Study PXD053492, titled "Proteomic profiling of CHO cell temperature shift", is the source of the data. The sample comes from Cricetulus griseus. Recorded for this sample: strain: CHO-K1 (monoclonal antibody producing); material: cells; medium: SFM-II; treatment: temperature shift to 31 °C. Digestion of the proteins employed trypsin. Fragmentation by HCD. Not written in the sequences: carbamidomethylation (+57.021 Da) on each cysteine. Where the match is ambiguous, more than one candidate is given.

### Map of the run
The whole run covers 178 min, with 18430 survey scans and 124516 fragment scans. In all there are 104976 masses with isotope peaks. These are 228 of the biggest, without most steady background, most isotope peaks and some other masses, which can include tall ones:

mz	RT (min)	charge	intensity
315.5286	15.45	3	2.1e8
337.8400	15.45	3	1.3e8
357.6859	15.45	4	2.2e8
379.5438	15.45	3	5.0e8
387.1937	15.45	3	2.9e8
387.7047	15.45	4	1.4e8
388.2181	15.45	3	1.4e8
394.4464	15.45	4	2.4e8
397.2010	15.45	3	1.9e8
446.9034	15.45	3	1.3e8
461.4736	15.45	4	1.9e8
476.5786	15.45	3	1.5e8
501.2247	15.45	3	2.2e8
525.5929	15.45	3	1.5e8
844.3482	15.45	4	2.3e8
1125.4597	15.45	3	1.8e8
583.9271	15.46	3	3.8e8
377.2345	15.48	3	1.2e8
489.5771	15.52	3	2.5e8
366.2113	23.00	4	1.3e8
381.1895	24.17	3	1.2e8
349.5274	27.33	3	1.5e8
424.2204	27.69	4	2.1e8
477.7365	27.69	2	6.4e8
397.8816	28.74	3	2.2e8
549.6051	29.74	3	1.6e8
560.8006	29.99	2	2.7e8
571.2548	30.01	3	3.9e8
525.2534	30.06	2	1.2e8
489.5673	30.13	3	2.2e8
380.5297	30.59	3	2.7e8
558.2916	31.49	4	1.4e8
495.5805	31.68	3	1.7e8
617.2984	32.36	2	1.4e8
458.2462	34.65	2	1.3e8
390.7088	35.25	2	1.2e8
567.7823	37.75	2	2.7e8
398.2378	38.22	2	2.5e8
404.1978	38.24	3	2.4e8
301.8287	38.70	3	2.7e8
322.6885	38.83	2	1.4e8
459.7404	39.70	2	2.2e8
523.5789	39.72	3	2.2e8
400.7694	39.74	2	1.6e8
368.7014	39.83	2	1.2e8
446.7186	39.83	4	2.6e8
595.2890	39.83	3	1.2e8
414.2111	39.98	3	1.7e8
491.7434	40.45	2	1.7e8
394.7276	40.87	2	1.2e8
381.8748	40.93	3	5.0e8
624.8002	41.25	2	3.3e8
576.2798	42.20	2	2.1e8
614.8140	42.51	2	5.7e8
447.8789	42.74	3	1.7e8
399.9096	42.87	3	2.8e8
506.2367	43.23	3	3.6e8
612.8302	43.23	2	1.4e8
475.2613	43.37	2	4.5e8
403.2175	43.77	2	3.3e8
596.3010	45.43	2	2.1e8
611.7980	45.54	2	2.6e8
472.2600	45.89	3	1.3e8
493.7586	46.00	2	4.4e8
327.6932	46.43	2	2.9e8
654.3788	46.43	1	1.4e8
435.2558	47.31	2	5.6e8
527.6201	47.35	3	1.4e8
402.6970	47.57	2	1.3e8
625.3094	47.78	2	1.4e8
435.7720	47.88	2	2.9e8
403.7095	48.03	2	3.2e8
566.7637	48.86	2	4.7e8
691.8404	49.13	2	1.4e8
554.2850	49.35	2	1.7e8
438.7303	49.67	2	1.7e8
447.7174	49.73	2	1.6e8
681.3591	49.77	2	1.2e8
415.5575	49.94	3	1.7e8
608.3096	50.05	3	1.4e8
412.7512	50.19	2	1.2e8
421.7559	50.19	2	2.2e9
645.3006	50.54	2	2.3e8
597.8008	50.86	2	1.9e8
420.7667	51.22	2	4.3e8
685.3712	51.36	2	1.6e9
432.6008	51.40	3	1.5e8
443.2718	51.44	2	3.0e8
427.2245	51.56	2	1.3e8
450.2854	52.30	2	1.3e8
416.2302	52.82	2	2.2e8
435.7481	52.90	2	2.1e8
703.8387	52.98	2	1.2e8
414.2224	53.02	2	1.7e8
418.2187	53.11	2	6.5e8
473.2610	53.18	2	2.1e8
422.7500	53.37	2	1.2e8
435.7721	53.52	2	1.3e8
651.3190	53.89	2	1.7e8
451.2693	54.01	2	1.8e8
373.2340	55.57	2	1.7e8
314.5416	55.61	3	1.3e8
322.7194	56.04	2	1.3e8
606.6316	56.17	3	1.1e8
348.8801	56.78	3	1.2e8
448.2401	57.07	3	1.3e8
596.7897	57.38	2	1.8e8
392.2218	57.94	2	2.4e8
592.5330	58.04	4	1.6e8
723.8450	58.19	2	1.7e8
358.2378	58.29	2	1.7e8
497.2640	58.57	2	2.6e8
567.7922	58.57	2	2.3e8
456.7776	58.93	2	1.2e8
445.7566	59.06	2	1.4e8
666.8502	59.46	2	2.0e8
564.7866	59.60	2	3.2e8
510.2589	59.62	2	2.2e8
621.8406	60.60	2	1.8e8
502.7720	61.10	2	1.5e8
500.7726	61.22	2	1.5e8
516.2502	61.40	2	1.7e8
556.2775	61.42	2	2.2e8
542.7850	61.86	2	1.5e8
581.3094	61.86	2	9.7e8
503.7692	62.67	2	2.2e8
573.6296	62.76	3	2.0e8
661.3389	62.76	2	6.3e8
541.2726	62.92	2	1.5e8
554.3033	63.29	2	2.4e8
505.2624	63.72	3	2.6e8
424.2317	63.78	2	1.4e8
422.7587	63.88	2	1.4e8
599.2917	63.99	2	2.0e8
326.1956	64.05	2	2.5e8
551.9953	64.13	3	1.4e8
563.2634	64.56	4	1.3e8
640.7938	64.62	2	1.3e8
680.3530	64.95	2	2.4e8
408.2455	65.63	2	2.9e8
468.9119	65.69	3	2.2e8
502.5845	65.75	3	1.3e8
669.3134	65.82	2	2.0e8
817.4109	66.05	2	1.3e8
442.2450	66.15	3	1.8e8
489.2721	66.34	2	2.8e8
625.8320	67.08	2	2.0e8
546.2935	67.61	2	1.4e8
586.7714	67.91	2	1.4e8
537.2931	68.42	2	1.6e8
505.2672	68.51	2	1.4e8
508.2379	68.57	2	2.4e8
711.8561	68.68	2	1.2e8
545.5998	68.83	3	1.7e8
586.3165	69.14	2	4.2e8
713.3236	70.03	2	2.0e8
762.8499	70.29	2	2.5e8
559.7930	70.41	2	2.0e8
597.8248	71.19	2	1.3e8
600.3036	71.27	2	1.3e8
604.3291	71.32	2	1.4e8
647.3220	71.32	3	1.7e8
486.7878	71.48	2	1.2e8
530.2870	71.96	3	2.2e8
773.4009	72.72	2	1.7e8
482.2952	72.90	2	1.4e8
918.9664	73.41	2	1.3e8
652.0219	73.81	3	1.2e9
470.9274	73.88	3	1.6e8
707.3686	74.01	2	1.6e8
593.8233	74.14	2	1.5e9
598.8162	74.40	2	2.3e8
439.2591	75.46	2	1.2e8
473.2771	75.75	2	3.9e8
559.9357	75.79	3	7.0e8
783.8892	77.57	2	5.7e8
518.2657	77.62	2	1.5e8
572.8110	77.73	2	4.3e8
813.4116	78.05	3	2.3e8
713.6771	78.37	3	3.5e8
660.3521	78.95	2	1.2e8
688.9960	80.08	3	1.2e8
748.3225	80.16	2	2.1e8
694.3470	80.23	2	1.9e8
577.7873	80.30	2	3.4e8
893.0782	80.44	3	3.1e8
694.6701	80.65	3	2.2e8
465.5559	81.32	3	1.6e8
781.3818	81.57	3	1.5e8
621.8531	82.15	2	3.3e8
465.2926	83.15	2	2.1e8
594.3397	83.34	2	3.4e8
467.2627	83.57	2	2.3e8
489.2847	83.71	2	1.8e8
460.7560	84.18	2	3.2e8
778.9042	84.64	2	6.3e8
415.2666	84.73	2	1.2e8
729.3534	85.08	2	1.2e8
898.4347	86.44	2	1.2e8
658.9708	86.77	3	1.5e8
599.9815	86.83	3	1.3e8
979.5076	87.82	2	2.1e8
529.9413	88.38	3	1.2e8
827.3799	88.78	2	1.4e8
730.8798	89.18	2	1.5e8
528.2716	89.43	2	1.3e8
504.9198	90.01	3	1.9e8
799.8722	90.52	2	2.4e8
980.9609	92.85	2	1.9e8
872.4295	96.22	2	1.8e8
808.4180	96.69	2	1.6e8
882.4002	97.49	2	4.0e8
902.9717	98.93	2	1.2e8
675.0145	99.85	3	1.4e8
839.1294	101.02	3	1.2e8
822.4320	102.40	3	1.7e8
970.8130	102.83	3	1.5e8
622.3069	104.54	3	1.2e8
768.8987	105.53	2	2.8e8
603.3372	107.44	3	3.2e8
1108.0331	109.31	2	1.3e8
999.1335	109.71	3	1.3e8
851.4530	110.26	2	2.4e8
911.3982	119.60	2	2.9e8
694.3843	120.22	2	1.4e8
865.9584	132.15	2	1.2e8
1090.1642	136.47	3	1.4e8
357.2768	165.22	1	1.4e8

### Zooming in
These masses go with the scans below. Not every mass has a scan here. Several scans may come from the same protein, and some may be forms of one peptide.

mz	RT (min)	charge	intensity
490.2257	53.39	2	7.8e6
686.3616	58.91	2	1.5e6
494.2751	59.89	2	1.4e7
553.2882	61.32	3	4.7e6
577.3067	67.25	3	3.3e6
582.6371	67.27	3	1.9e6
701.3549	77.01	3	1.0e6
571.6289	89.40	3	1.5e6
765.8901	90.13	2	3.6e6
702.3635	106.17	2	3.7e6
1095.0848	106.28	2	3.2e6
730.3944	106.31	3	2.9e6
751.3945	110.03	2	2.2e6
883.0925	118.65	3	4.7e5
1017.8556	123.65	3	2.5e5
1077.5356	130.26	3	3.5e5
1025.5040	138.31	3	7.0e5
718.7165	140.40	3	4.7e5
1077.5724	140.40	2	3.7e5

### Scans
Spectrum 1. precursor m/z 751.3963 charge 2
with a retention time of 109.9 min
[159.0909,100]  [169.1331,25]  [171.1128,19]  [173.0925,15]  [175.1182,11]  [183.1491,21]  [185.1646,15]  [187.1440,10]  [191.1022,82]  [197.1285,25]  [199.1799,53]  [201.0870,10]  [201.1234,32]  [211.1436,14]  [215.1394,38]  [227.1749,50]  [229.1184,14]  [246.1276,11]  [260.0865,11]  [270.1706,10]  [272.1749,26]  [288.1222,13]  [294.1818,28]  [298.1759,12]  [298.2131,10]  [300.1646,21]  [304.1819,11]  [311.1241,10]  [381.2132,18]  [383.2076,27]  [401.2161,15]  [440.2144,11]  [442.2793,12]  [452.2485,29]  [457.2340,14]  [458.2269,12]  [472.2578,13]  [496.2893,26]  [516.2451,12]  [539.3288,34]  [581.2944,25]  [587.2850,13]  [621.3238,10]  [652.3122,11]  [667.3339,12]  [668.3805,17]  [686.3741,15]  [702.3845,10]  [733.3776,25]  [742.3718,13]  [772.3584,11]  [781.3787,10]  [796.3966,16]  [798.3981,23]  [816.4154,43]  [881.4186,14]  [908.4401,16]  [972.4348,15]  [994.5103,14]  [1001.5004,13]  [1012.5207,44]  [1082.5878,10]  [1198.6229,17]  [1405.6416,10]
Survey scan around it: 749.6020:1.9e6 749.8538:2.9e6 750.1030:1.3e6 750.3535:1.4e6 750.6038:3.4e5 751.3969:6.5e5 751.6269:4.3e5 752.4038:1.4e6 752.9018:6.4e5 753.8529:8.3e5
First choice: ILAESSSQPVWLTA
Match confidence: 0.85
Runners-up: none
From: Fatty acid synthase (Fasn, G3GXD7)
Explained peaks: 159.0909 Imm-W; 173.0925 y2-18; 191.1022 y2; 199.1799 a2; 227.1749 b2; 298.2131 b3; 304.1819 y3; 383.2076 internal PVW; 401.2161 internal WLT; 472.2578 y4-18; 496.2893 internal PVWL; 668.3805 y6-18; 686.3741 y6; 798.3981 b8-18; 816.4154 b8; 994.5103 b10-18; 1012.5207 b10; 1198.6229 b11

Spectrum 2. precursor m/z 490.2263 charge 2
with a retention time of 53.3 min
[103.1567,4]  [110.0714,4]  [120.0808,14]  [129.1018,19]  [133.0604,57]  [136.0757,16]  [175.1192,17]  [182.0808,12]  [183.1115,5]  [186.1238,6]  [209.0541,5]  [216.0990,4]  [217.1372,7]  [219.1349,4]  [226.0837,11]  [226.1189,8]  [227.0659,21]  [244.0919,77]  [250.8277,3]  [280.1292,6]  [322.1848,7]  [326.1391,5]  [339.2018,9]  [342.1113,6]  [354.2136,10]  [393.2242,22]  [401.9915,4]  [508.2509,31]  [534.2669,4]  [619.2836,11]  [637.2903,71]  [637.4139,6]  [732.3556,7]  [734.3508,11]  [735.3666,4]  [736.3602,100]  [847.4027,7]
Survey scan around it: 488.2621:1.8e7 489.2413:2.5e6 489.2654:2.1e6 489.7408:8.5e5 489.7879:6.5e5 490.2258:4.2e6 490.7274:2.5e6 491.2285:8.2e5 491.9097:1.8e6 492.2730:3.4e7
First choice: DQVEDAFR
Match confidence: 0.99
Runners-up: none
From: Fatty acid synthase (Fasn, G3GXD7)
Explained peaks: 120.0808 Imm-F; 175.1192 y1; 216.0990 a2; 226.0837 b2-18; 227.0659 b2-17; 244.0919 b2; 322.1848 y2; 326.1391 b3-17; 393.2242 y3; 508.2509 y4; 619.2836 y5-18; 637.2903 y5; 736.3602 y6; 847.4027 y7-17

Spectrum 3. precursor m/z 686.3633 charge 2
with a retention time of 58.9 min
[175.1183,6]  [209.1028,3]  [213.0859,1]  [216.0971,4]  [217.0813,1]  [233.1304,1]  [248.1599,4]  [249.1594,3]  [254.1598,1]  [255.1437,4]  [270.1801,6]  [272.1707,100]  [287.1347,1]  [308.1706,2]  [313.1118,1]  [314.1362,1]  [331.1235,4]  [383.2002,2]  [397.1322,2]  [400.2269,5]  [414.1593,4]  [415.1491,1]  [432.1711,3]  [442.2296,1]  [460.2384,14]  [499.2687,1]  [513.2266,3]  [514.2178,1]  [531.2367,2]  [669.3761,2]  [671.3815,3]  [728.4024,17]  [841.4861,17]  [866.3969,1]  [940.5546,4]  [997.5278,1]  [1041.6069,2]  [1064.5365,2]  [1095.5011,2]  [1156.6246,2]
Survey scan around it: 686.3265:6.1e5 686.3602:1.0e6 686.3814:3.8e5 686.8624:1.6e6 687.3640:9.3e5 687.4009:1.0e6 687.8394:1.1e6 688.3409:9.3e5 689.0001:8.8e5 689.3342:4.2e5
First choice: TNDTVIGGTLPQR
Match confidence: 0.85
Runners-up: TNDTVIGGTLQPR (confidence 0.15)
From: Fatty acid synthase (Fasn, G3GXD7)
Explained peaks (best match): 175.1183 y1; 216.0971 b2; 270.1801 internal VIG; 313.1118 b3-18; 331.1235 b3; 383.2002 y3-17; 400.2269 y3; 414.1593 b4-18; 415.1491 b4-17; 432.1711 b4; 513.2266 b5-18; 514.2178 b5-17; 531.2367 b5; 671.3815 y6; 728.4024 y7; 841.4861 y8; 940.5546 y9; 1041.6069 y10; 1156.6246 y11

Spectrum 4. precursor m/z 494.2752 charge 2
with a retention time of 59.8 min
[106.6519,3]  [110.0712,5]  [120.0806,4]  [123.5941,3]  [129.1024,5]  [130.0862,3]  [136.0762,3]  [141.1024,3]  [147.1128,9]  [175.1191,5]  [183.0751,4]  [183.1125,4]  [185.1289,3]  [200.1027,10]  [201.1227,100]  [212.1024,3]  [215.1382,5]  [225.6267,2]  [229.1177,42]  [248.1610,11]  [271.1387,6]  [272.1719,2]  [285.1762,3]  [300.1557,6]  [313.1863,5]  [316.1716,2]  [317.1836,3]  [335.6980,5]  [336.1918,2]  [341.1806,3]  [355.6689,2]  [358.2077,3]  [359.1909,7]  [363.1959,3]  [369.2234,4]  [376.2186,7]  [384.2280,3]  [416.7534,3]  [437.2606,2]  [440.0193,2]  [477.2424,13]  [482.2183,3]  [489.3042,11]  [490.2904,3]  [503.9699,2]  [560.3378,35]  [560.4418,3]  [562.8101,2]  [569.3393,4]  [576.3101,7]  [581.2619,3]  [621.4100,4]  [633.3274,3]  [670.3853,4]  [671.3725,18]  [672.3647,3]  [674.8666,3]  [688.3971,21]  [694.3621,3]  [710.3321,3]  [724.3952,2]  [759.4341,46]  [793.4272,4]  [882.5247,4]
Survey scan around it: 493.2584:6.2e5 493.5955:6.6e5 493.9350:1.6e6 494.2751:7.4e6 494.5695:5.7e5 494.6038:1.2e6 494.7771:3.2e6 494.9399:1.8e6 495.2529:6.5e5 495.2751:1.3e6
First choice: DLAQALQTK
Match confidence: 0.99
Runners-up: none
From: Fatty acid synthase (Fasn, G3GXD7)
Explained peaks: 129.1024 y1-18; 130.0862 y1-17; 147.1128 y1; 185.1289 internal LA; 200.1027 internal AQ; 201.1227 a2; 229.1177 b2; 248.1610 y2; 271.1387 internal AQA; 300.1557 b3; 313.1863 internal LAQ; 335.6980 y6-18^2+; 336.1918 y6-17^2+; 358.2077 y3-18; 359.1909 y3-17; 376.2186 y3; 482.2183 b5-17; 489.3042 y4; 560.3378 y5; 670.3853 y6-18; 671.3725 y6-17; 688.3971 y6; 759.4341 y7

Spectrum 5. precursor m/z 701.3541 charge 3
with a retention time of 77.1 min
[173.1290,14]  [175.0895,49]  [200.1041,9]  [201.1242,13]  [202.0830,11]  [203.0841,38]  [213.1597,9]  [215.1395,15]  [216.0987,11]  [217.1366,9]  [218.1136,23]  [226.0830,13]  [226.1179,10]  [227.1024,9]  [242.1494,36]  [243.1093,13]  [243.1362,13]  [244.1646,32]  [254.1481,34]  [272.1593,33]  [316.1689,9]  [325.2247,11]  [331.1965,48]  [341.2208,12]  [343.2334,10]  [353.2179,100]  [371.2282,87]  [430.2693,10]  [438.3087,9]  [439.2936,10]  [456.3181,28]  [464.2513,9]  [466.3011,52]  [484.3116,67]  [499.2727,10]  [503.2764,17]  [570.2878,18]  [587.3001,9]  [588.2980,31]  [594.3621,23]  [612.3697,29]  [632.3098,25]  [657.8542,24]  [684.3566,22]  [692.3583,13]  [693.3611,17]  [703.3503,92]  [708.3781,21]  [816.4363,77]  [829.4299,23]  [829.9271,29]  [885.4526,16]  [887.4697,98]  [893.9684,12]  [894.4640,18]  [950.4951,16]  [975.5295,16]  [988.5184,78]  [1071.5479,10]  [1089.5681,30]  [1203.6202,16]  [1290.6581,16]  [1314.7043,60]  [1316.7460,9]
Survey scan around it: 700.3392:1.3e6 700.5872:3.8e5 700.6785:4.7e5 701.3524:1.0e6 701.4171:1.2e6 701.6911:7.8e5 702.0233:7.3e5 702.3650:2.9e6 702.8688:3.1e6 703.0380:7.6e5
First choice: AMLENQTPELFQDVNKPK
Match confidence: 0.90
Runners-up: none
From: Fatty acid synthase (Fasn, G3GXD7)
Explained peaks: 175.0895 a2; 203.0841 b2; 244.1646 y2; 316.1689 b3; 657.8542 y11^2+; 708.3781 y12^2+; 829.4299 y14^2+; 829.9271 y14^2+ isotope; 950.4951 y16^2+; 975.5295 y8; 1314.7043 y11

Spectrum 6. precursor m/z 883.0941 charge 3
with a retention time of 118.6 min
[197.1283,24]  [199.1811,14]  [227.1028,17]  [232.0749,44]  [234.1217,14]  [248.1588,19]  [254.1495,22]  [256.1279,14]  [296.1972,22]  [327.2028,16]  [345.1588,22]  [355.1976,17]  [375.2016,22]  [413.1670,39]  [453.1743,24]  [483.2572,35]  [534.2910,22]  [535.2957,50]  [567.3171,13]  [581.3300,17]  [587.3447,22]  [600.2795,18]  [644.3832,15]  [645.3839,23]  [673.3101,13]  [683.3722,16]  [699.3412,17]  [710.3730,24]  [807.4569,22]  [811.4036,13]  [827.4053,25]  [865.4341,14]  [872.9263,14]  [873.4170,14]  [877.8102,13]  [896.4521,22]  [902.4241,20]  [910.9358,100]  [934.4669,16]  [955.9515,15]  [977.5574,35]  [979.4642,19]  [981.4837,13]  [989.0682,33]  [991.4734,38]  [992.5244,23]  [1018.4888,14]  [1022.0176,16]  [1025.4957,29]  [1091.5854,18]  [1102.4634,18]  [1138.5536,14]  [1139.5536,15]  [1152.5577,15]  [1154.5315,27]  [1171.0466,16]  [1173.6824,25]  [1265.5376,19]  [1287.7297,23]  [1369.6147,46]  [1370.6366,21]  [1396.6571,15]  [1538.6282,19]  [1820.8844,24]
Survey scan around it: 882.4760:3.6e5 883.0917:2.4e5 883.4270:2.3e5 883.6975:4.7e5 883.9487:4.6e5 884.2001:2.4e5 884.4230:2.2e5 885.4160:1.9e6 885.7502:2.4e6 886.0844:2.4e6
First choice: ACLPSAVQPGPSLSQEEWESLFSK
Match confidence: 0.99
Runners-up: none
From: Fatty acid synthase (Fasn, G3GXD7)
Explained peaks: 232.0749 b2; 256.1279 internal PSA; 345.1588 b3; 355.1976 internal PSAV; 483.2572 internal PSAVQ; 581.3300 y5; 600.2795 b6; 699.3412 b7; 710.3730 y6; 827.4053 b8; 896.4521 y7; 902.4241 y16-17^2+; 910.9358 y16^2+; 981.4837 b10; 1025.4957 y8; 1154.5315 y9; 1369.6147 y11; 1820.8844 y16

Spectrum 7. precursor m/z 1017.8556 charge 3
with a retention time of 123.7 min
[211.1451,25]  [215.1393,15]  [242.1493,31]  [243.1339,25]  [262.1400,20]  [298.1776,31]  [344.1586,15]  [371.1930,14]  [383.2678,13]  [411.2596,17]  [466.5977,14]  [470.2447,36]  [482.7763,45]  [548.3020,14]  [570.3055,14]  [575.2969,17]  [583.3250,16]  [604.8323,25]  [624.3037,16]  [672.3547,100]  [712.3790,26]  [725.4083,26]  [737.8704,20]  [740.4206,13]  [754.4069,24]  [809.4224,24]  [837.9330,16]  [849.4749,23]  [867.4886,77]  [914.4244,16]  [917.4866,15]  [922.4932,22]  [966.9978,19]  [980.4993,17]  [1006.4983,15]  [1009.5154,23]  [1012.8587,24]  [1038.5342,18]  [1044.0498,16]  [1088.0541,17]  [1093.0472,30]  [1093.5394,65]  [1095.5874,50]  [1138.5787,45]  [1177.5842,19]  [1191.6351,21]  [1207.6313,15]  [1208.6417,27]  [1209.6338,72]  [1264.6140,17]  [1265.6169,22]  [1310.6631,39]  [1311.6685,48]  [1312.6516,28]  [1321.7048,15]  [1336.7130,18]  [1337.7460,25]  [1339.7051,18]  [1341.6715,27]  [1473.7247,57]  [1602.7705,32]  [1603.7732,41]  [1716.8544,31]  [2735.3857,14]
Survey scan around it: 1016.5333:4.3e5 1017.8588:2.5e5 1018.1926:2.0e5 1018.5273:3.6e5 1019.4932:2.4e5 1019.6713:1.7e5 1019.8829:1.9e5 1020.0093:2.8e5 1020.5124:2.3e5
First choice: IPSLLNTQPMLQLEYTATDLHPEALKD
Match confidence: 0.98
Runners-up: none
From: Fatty acid synthase (Fasn, G3GXD7)
Explained peaks: 211.1451 b2; 215.1393 internal LE-28; 242.1493 internal LQ; 243.1339 internal LE; 262.1400 y2; 298.1776 b3; 344.1586 internal NTQ; 371.1930 internal QLE; 383.2678 a4; 411.2596 b4; 470.2447 internal QPML; 575.2969 y5; 583.3250 internal PMLQL; 672.3547 y6; 809.4224 y7; 849.4749 b8-18; 867.4886 b8; 922.4932 y8; 1093.0472 y19^2+; 1093.5394 y19^2+ isotope; 1095.5874 b10; 1138.5787 y10; 1191.6351 b11-17; 1209.6338 y11; 1264.6140 y22^2+; 1310.6631 y12; 1311.6685 y12 isotope; 1312.6516 y23-17^2+; 1336.7130 b12; 1473.7247 y13; 1602.7705 y14; 1603.7732 y14 isotope

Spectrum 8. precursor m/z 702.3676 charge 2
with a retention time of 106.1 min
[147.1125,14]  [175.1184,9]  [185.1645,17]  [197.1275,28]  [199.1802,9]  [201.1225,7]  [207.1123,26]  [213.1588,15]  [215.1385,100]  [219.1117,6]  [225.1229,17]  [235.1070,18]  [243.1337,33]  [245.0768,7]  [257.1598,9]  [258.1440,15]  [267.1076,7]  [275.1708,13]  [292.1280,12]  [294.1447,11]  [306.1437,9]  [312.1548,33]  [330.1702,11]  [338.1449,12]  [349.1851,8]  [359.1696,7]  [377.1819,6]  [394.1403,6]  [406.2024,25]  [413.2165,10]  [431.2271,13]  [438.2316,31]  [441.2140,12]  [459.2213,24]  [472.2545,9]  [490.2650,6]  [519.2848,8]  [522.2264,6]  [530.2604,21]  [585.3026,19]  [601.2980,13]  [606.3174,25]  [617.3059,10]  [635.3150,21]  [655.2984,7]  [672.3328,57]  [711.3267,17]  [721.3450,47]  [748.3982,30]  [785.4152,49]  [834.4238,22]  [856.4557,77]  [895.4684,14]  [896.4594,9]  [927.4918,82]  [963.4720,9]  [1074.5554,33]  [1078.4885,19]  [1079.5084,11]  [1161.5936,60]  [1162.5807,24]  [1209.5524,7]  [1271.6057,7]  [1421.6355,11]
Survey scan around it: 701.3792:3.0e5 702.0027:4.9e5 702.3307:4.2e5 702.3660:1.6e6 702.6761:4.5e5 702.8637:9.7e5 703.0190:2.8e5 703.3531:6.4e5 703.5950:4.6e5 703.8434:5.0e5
First choice: ELSFAALSFYQK
Match confidence: 0.90
Runners-up: none
From: Fatty acid synthase (Fasn, G3GXD7)
Explained peaks: 147.1125 y1; 201.1225 internal LS; 207.1123 internal SF-28; 215.1385 a2; 219.1117 internal FA; 225.1229 b2-18; 235.1070 internal SF; 243.1337 b2; 257.1598 y2-18; 258.1440 y2-17; 275.1708 y2; 292.1280 internal YQ; 306.1437 internal SFA; 312.1548 b3-18; 377.1819 internal SFAA; 438.2316 y3; 459.2213 b4-18; 530.2604 b5-18; 585.3026 y4; 601.2980 b6-18; 672.3328 y5; 785.4152 y6; 856.4557 y7; 927.4918 y8; 1074.5554 y9; 1161.5936 y10
Likely also present: EHAPSIIFMDEIDSIGSSR (3+), giving 175.1184 y1; 267.1076 b2; 338.1449 b3; 349.1851 y3; 406.2024 y4; 519.2848 y5; 522.2264 b5; 606.3174 y6; 635.3150 b6; 721.3450 y7; 748.3982 b7; 895.4684 b8; 963.4720 y9

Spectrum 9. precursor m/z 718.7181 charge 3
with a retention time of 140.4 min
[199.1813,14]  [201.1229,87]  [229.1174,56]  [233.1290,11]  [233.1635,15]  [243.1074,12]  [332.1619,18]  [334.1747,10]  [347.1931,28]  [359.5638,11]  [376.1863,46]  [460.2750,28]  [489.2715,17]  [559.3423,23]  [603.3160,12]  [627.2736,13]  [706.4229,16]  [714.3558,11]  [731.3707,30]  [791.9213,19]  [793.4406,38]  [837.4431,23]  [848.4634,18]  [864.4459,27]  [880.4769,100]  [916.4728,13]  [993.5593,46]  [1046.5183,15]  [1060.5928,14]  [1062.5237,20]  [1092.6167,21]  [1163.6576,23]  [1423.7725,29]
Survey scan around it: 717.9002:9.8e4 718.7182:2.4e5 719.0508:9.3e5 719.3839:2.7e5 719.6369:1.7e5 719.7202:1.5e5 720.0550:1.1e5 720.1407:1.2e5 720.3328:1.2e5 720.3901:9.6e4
First choice: DLFLNQPYAVLSSFVLAEK
Match confidence: 0.99
Runners-up: none
From: Fatty acid synthase (Fasn, G3GXD7)
Explained peaks: 201.1229 a2; 229.1174 b2; 243.1074 internal NQ; 332.1619 internal PYA; 334.1747 internal YAV; 347.1931 y3; 376.1863 b3; 460.2750 y4; 489.2715 b4; 559.3423 y5; 603.3160 b5; 706.4229 y6; 714.3558 b6-17; 731.3707 b6; 793.4406 y7; 880.4769 y8; 993.5593 y9; 1062.5237 b9; 1092.6167 y10; 1163.6576 y11; 1423.7725 y13

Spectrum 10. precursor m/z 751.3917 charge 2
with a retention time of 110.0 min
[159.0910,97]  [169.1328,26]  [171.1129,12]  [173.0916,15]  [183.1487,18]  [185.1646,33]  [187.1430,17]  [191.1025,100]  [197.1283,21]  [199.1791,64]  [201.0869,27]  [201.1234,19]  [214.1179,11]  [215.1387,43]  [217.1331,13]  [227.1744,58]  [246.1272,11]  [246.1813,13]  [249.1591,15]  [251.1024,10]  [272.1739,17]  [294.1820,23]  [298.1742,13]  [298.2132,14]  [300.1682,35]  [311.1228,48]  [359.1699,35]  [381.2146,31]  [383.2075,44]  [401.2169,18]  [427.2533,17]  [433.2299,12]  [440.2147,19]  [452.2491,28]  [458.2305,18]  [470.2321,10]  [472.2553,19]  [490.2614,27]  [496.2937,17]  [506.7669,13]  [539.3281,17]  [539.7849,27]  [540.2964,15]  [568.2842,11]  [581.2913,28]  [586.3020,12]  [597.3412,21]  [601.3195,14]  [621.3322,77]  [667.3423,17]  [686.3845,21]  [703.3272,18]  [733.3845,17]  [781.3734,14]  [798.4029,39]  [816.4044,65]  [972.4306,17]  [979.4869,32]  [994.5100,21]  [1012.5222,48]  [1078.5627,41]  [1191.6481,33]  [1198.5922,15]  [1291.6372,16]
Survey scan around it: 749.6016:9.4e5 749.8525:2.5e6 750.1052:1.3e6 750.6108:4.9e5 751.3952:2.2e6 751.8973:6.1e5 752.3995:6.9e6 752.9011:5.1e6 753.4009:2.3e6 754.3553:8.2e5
The same precursor as scan 1 and at about the same time. Recurring here: that scan's b2, b3, b8, b10, y2 and y6.
First choice: ILAESSSQPVWLTA
Match confidence: 0.99
Runners-up: none
From: Fatty acid synthase (Fasn, G3GXD7)
Explained peaks: 159.0910 Imm-W; 173.0916 y2-18; 191.1025 y2; 199.1791 a2; 227.1744 b2; 298.2132 b3; 383.2075 internal PVW; 401.2169 internal WLT; 427.2533 b4; 472.2553 y4-18; 490.2614 y4; 597.3412 internal PVWLT; 601.3195 b6; 686.3845 y6; 798.4029 b8-18; 816.4044 b8; 994.5100 b10-18; 1012.5222 b10; 1198.5922 b11

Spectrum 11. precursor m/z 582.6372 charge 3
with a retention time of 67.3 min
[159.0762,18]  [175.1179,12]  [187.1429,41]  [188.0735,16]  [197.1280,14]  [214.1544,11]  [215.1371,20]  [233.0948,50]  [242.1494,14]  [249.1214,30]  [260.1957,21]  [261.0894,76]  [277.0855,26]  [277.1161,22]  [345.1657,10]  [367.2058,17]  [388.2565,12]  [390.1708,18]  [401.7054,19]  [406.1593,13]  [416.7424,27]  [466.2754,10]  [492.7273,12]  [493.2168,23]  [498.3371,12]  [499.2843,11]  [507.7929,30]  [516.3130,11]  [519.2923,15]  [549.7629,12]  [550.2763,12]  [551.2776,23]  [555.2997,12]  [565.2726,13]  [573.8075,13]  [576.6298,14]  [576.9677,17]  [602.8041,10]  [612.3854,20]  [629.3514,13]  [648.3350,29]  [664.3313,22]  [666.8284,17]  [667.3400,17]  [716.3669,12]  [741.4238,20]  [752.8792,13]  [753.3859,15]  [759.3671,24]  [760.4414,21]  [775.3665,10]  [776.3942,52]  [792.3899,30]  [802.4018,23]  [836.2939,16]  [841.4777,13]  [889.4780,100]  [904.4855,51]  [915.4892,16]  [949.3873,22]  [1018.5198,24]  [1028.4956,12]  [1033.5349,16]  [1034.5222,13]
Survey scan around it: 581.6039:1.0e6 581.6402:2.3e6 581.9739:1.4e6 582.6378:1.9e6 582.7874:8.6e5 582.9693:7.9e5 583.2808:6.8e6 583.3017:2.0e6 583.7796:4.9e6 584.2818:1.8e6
First choice: QILEHEHDLVLPM[Oxidation]R
Match confidence: 0.40
Runners-up: none
From: Fatty acid synthase (Fasn, G3GXD7), if the peptide is right
Explained peaks: 175.1179 y1; 214.1544 a2; 242.1494 b2; 492.7273 b8-18^2+; 493.2168 b8-17^2+; 549.7629 b9-17^2+; 576.6298 precursor-18^3+; 576.9677 precursor-17^3+; 752.8792 y12^2+; 753.3859 y12^2+ isotope
Likely also present: M[Oxidation]ELQEMQLK (2+), giving 260.1957 y2; 277.0855 b2; 388.2565 y3; 390.1708 b3; 519.2923 y4; 648.3350 y5; 776.3942 y6; 889.4780 y7; 1018.5198 y8

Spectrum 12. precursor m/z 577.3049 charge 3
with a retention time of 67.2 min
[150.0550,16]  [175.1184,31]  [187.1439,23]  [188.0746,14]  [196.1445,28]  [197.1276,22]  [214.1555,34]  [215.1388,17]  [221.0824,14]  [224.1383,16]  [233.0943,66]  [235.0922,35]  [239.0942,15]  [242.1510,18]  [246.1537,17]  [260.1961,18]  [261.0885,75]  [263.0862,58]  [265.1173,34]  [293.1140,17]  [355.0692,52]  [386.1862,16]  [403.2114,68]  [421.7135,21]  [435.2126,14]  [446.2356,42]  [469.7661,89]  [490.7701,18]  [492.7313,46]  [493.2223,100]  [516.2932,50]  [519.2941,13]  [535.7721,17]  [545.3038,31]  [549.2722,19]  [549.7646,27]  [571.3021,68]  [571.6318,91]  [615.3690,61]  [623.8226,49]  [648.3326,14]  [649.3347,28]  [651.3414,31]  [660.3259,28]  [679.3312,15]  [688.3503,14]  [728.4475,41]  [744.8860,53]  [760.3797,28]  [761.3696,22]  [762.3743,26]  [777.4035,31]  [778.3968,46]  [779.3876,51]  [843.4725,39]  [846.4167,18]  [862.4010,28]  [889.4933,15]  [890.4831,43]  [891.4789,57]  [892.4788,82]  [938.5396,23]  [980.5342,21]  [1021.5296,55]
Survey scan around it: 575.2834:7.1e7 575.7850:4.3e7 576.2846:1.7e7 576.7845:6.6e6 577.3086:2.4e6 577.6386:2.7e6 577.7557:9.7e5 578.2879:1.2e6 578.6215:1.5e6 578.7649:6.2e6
First choice: QILEHEHDLVLPMR
Match confidence: 0.99
Runners-up: none
From: Fatty acid synthase (Fasn, G3GXD7)
Explained peaks: 175.1184 y1; 214.1555 a2; 224.1383 b2-18; 242.1510 b2; 386.1862 y3-17; 403.2114 y3; 435.2126 b7-18^2+; 490.7701 y8^2+; 492.7313 b8-18^2+; 493.2223 b8-17^2+; 516.2932 y4; 549.2722 b9-18^2+; 549.7646 b9-17^2+; 571.3021 precursor-18^3+; 571.6318 precursor-17^3+; 615.3690 y5; 623.8226 y10^2+; 679.3312 y11-18^2+; 688.3503 y11^2+; 728.4475 y6; 744.8860 y12^2+; 778.3968 b13^2+; 843.4725 y7; 980.5342 y8

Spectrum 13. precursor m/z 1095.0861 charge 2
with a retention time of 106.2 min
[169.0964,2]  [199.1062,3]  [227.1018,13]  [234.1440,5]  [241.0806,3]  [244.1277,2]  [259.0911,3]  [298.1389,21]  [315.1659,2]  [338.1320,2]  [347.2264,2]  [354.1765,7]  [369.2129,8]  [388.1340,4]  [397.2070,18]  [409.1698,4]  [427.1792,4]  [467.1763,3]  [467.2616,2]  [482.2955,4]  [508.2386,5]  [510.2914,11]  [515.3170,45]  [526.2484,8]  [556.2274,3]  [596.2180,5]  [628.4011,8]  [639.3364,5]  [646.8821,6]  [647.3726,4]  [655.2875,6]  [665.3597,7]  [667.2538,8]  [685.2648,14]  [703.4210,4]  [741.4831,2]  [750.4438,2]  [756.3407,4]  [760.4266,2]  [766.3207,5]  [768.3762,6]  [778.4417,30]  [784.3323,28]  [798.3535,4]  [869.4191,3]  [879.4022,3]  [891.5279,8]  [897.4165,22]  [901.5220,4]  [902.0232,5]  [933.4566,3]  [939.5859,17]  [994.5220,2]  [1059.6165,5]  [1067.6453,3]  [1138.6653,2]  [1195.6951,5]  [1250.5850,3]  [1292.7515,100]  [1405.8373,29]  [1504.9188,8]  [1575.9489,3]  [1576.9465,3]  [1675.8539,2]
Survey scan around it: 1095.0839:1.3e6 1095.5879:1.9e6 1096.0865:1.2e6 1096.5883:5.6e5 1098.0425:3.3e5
First choice: EEEPEAVLPGAQPTLIPAISK
Match confidence: 0.99
Runners-up: none
From: Fatty acid synthase (Fasn, G3GXD7)
Explained peaks: 169.0964 internal PA; 199.1062 internal PT; 227.1018 internal EP; 234.1440 y2; 241.0806 b2-18; 259.0911 b2; 298.1389 internal PEA; 347.2264 y3; 354.1765 internal PGAQ; 369.2129 internal PAIS; 388.1340 b3; 397.2070 internal PEAV; 427.1792 internal EPEA; 467.1763 b4-18; 510.2914 internal PEAVL; 515.3170 y5; 596.2180 b5-18; 628.4011 y6; 646.8821 y13^2+; 667.2538 b6-18; 685.2648 b6; 703.4210 y14^2+; 741.4831 y7; 756.3407 a7; 766.3207 b7-18; 784.3323 b7; 869.4191 a8; 879.4022 b8-18; 897.4165 b8; 901.5220 y18^2+; 902.0232 y18^2+ isotope; 939.5859 y9; 1067.6453 y10; 1195.6951 y12; 1250.5850 b12; 1292.7515 y13; 1405.8373 y14; 1575.9489 y16; 1576.9465 y16 isotope

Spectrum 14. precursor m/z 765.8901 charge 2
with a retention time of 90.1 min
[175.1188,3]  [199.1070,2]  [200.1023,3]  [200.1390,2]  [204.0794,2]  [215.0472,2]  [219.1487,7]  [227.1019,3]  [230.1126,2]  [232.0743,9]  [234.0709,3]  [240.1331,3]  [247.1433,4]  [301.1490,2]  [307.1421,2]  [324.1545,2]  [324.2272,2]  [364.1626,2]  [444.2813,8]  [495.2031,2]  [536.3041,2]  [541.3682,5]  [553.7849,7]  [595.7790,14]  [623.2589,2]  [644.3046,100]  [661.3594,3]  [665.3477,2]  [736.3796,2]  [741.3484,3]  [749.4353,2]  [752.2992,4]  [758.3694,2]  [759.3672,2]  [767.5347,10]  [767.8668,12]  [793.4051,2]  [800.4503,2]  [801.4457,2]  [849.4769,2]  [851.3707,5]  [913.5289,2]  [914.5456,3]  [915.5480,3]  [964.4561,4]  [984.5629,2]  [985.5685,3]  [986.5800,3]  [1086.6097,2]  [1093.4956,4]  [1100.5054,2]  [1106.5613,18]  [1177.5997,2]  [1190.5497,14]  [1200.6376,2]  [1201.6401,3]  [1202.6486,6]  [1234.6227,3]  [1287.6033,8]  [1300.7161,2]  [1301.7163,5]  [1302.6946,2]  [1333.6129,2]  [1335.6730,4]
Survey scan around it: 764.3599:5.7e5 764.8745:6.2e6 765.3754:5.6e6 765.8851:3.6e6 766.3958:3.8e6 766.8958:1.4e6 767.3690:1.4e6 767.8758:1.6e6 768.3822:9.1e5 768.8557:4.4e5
First choice: ACVDTALENLPSLK
Match confidence: 0.90
Runners-up: none
From: Fatty acid synthase (Fasn, G3GXD7)
Explained peaks: 204.0794 a2; 232.0743 b2; 444.2813 y4; 800.4503 y7; 913.5289 y8; 984.5629 y9; 1200.6376 y11

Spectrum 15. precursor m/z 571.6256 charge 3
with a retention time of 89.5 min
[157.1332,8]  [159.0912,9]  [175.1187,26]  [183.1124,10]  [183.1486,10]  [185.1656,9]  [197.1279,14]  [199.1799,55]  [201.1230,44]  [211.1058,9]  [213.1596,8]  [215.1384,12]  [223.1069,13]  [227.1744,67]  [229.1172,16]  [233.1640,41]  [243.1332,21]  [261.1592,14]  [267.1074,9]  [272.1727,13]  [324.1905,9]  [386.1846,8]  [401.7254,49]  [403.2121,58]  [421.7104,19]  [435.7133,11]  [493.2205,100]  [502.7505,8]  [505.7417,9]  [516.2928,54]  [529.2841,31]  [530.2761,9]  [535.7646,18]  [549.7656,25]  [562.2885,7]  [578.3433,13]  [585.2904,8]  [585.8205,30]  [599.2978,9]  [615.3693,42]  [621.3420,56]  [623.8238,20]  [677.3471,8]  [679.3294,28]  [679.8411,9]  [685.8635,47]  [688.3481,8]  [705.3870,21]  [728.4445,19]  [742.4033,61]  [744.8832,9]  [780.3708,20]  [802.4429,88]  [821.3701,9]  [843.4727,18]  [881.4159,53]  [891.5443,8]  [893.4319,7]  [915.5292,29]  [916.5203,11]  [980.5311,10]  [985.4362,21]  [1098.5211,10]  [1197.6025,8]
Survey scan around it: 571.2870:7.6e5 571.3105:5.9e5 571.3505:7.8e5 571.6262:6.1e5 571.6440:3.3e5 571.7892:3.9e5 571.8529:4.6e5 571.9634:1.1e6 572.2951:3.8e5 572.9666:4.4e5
Relative to scan 12, the neutral mass is about 17.04 Da lighter. Shared peaks include that scan's y4, y5, y6, y7, y8, y10^2+, y11^2+ and y12^2+.
First choice: [Gln->pyro-Glu]-QILEHEHDLVLPMR
Match confidence: 0.99
Runners-up: none
From: Fatty acid synthase (Fasn, G3GXD7)
Explained peaks: 175.1187 y1; 197.1279 a2; 386.1846 y3-17; 403.2121 y3; 435.7133 b7^2+; 493.2205 b8^2+; 516.2928 y4; 549.7656 b9^2+; 599.2978 b10^2+; 615.3693 y5; 623.8238 y10^2+; 679.3294 y11-18^2+; 688.3481 y11^2+; 728.4445 y6; 744.8832 y12^2+; 843.4727 y7; 980.5311 y8; 985.4362 b8; 1098.5211 b9; 1197.6025 b10

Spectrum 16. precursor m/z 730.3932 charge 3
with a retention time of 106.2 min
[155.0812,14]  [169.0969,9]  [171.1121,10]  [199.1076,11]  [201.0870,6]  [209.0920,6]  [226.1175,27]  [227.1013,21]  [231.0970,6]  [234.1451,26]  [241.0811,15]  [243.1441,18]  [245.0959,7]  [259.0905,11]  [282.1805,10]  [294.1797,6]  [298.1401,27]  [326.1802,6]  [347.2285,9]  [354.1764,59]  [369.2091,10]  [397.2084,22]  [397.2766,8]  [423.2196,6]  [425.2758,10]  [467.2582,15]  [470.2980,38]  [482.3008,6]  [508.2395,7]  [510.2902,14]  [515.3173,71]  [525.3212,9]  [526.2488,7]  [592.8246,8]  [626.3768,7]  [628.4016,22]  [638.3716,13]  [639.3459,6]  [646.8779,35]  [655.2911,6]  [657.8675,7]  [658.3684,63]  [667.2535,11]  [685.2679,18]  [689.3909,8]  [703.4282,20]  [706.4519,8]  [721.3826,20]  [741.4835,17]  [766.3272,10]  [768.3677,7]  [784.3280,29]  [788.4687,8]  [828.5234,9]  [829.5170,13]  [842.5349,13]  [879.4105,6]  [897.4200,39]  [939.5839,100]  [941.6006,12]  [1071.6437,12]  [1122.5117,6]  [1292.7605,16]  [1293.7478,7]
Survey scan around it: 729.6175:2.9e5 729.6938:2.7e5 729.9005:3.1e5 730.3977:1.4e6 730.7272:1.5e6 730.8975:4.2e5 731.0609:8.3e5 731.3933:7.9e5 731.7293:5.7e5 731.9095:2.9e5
Same neutral mass as scan 13, in a different charge state and at about the same time. Recurring here: that scan's y3, y5, y6, y7, y9, y13, y13^2+ and y14^2+.
First choice: EEEPEAVLPGAQPTLIPAISK
Match confidence: 0.99
Runners-up: none
From: Fatty acid synthase (Fasn, G3GXD7)
Explained peaks: 155.0812 internal PG; 169.0969 internal PA; 171.1121 internal AV; 199.1076 internal PT; 201.0870 internal EA; 209.0920 internal EP-18; 226.1175 internal QP; 227.1013 internal EP; 231.0970 a2; 234.1451 y2; 241.0811 b2-18; 259.0905 b2; 282.1805 internal IPA; 298.1401 internal PEA; 347.2285 y3; 354.1764 internal PGAQ; 397.2084 internal PEAV; 425.2758 internal PTLI; 470.2980 y9^2+; 510.2902 internal PEAVL; 515.3173 y5; 525.3212 y10-18^2+; 628.4016 y6; 638.3716 y13-17^2+; 646.8779 y13^2+; 667.2535 b6-18; 685.2679 b6; 703.4282 y14^2+; 741.4835 y7; 766.3272 b7-18; 784.3280 b7; 788.4687 y16^2+; 842.5349 y8; 879.4105 b8-18; 897.4200 b8; 939.5839 y9; 1122.5117 b11; 1292.7605 y13

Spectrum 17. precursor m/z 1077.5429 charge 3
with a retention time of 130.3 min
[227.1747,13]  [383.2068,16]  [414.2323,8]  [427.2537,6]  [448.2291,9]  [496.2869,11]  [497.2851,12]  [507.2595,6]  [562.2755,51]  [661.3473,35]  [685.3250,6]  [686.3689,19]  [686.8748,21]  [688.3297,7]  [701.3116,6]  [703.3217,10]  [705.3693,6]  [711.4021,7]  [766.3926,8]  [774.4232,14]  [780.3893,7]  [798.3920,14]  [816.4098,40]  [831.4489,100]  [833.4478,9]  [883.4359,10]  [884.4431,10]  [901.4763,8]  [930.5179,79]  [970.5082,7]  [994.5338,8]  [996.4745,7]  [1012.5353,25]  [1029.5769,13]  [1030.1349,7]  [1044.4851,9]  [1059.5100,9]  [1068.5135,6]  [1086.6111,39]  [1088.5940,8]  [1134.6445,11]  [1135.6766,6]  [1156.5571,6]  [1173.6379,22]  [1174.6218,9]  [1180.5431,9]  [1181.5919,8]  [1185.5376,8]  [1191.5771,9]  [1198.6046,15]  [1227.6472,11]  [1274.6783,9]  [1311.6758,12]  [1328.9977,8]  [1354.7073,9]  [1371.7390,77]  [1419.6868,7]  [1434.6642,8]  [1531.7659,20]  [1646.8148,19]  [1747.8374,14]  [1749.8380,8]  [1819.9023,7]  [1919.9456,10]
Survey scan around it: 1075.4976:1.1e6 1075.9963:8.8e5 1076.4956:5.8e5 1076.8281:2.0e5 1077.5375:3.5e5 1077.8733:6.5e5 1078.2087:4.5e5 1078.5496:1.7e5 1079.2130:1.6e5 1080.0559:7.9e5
Compared with scan 1, this peptide measures about 1728.83 Da heavier. Shared peaks include scan 1's b2, b8, b10 and b11. Shifted by that mass: scan 1's y2 to 1919.9456 (y18 here).
First choice: ILAESSSQPVWLTATDCPTSGVVGLVNCLR
Match confidence: 0.99
Runners-up: none
From: Fatty acid synthase (Fasn, G3GXD7)
Explained peaks: 227.1747 b2; 383.2068 internal PVW; 427.2537 b4; 448.2291 y3; 496.2869 internal PVWL; 562.2755 y4; 661.3473 y5; 686.3689 y13^2+; 686.8748 y13^2+ isotope; 766.3926 y14^2+; 774.4232 y6; 798.3920 b8-18; 816.4098 b8; 831.4489 y7; 930.5179 y8; 994.5338 b10-18; 1012.5353 b10; 1029.5769 y9; 1086.6111 y10; 1173.6379 y11; 1181.5919 b11-17; 1198.6046 b11; 1274.6783 y12; 1311.6758 b12; 1354.7073 y13-17; 1371.7390 y13; 1531.7659 y14; 1646.8148 y15; 1747.8374 y16; 1919.9456 y18

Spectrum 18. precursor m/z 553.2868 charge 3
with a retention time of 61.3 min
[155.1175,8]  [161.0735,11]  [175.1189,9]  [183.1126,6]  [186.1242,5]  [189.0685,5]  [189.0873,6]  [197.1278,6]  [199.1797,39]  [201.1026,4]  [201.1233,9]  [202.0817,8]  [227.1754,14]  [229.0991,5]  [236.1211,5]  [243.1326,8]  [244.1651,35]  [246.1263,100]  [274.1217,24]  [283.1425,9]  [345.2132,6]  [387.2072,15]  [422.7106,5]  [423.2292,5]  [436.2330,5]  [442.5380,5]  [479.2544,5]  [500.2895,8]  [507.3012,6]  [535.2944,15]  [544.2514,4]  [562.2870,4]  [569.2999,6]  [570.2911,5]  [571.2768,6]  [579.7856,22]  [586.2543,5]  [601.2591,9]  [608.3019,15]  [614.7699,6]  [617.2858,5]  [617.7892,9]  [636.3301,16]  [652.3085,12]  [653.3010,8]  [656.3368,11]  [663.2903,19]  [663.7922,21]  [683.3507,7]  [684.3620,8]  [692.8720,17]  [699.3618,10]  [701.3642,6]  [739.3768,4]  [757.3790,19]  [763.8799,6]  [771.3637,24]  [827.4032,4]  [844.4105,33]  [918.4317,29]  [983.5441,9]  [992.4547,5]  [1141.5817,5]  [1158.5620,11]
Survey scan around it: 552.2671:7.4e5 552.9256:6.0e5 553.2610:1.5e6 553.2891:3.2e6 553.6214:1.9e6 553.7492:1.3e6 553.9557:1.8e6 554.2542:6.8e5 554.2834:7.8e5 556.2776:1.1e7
First choice: CILLSNLSTSSHTPK
Match confidence: 0.99
Runners-up: none
From: Fatty acid synthase (Fasn, G3GXD7)
Explained peaks: 183.1126 internal LS-18; 189.0873 internal ST; 199.1797 internal IL-28; 201.1233 internal LS; 202.0817 internal SN; 227.1754 internal IL; 244.1651 y2; 246.1263 a2; 274.1217 b2; 345.2132 y3; 387.2072 b3; 422.7106 y8^2+; 479.2544 y9^2+; 500.2895 b4; 569.2999 y5; 571.2768 y11-17^2+; 579.7856 y11^2+; 636.3301 y12^2+; 656.3368 y6; 683.3507 b6-18; 684.3620 y13-17^2+; 692.8720 y13^2+; 701.3642 b6; 739.3768 y7-18; 757.3790 y7; 844.4105 y8; 1158.5620 y11

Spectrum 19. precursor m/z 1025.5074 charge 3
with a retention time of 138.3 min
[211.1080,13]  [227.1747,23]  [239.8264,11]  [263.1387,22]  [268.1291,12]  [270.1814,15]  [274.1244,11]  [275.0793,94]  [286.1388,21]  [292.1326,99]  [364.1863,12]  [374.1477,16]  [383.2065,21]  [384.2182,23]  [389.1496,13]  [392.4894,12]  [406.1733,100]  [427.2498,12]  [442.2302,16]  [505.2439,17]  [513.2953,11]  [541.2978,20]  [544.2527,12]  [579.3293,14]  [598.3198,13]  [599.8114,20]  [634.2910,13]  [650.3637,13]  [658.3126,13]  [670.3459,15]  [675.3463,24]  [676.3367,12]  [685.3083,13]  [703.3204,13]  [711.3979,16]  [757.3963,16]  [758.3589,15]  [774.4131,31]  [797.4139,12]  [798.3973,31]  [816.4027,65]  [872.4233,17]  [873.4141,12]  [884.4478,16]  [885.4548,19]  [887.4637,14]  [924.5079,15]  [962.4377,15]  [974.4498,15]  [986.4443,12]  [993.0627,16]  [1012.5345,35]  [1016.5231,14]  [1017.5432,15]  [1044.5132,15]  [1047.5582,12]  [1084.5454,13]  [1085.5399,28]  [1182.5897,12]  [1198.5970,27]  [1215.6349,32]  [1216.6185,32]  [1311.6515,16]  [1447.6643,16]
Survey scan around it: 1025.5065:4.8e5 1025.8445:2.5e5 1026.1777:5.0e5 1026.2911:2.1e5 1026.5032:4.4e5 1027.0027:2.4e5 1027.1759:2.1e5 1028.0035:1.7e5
Relative to scan 17, the neutral mass is about 156.11 Da lighter. Recurring here: scan 17's b2, b4, b8, b10 and b11. Shifted by that mass: that scan's y4 to 406.1733 (y3 here), y5 to 505.2439 (y4 here), y7 to 675.3463 (y6 here), y8 to 774.4131 (y7 here), y11 to 1017.5432 (y10 here).
First choice: ILAESSSQPVWLTATDCPTSGVVGLVNCL
Match confidence: 0.90
Runners-up: none
From: Fatty acid synthase (Fasn, G3GXD7)
Explained peaks: 227.1747 b2; 268.1291 internal PTS-18; 270.1814 internal VGL; 275.0793 internal NC; 286.1388 internal PTS; 292.1326 y2; 374.1477 internal VNC; 383.2065 internal PVW; 389.1496 y3-17; 406.1733 y3; 427.2498 b4; 442.2302 internal PTSGV; 505.2439 y4; 541.2978 internal PTSGVV; 658.3126 y6-17; 670.3459 b7-18; 675.3463 y6; 757.3963 y7-17; 774.4131 y7; 798.3973 b8-18; 816.4027 b8; 1012.5345 b10; 1017.5432 y10; 1198.5970 b11; 1215.6349 y12

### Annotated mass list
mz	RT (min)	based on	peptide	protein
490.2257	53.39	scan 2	DQVEDAFR	Fasn
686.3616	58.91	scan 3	TNDTVIGGTLPQR	Fasn
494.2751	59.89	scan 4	DLAQALQTK	Fasn
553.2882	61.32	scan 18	CILLSNLSTSSHTPK	Fasn
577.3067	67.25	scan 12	QILEHEHDLVLPMR	Fasn
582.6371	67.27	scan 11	QILEHEHDLVLPM[Oxidation]R (only a guess)	Fasn, if the peptide is right
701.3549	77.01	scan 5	AMLENQTPELFQDVNKPK	Fasn
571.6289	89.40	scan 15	[Gln->pyro-Glu]-QILEHEHDLVLPMR	Fasn
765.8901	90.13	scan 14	ACVDTALENLPSLK	Fasn
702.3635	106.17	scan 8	ELSFAALSFYQK	Fasn
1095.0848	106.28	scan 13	EEEPEAVLPGAQPTLIPAISK	Fasn
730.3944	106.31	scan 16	EEEPEAVLPGAQPTLIPAISK	Fasn
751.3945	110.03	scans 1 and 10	ILAESSSQPVWLTA	Fasn
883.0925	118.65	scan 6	ACLPSAVQPGPSLSQEEWESLFSK	Fasn
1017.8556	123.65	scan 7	IPSLLNTQPMLQLEYTATDLHPEALKD	Fasn
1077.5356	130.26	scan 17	ILAESSSQPVWLTATDCPTSGVVGLVNCLR	Fasn
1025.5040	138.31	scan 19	ILAESSSQPVWLTATDCPTSGVVGLVNCL	Fasn
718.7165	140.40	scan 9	DLFLNQPYAVLSSFVLAEK	Fasn
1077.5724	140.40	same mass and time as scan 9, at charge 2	DLFLNQPYAVLSSFVLAEK	Fasn

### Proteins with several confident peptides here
- Scans 1, 2, 3, 4, 5, 6, 7, 8, 9, 10, 12, 13, 14, 15, 16, 17, 18 and 19: 15 peptides of Fatty acid synthase (Fasn, G3GXD7). These scans cover residues 1144-1152, 1221-1234, 1251-1277, 1353-1376, 1424-1453, 1463-1477, 1826-1833, 1850-1870, 1970-1987, 2067-2079, 2088-2106, 2157-2170 and 2407-2418 of its 2503 residues. Scan 11 may belong here too.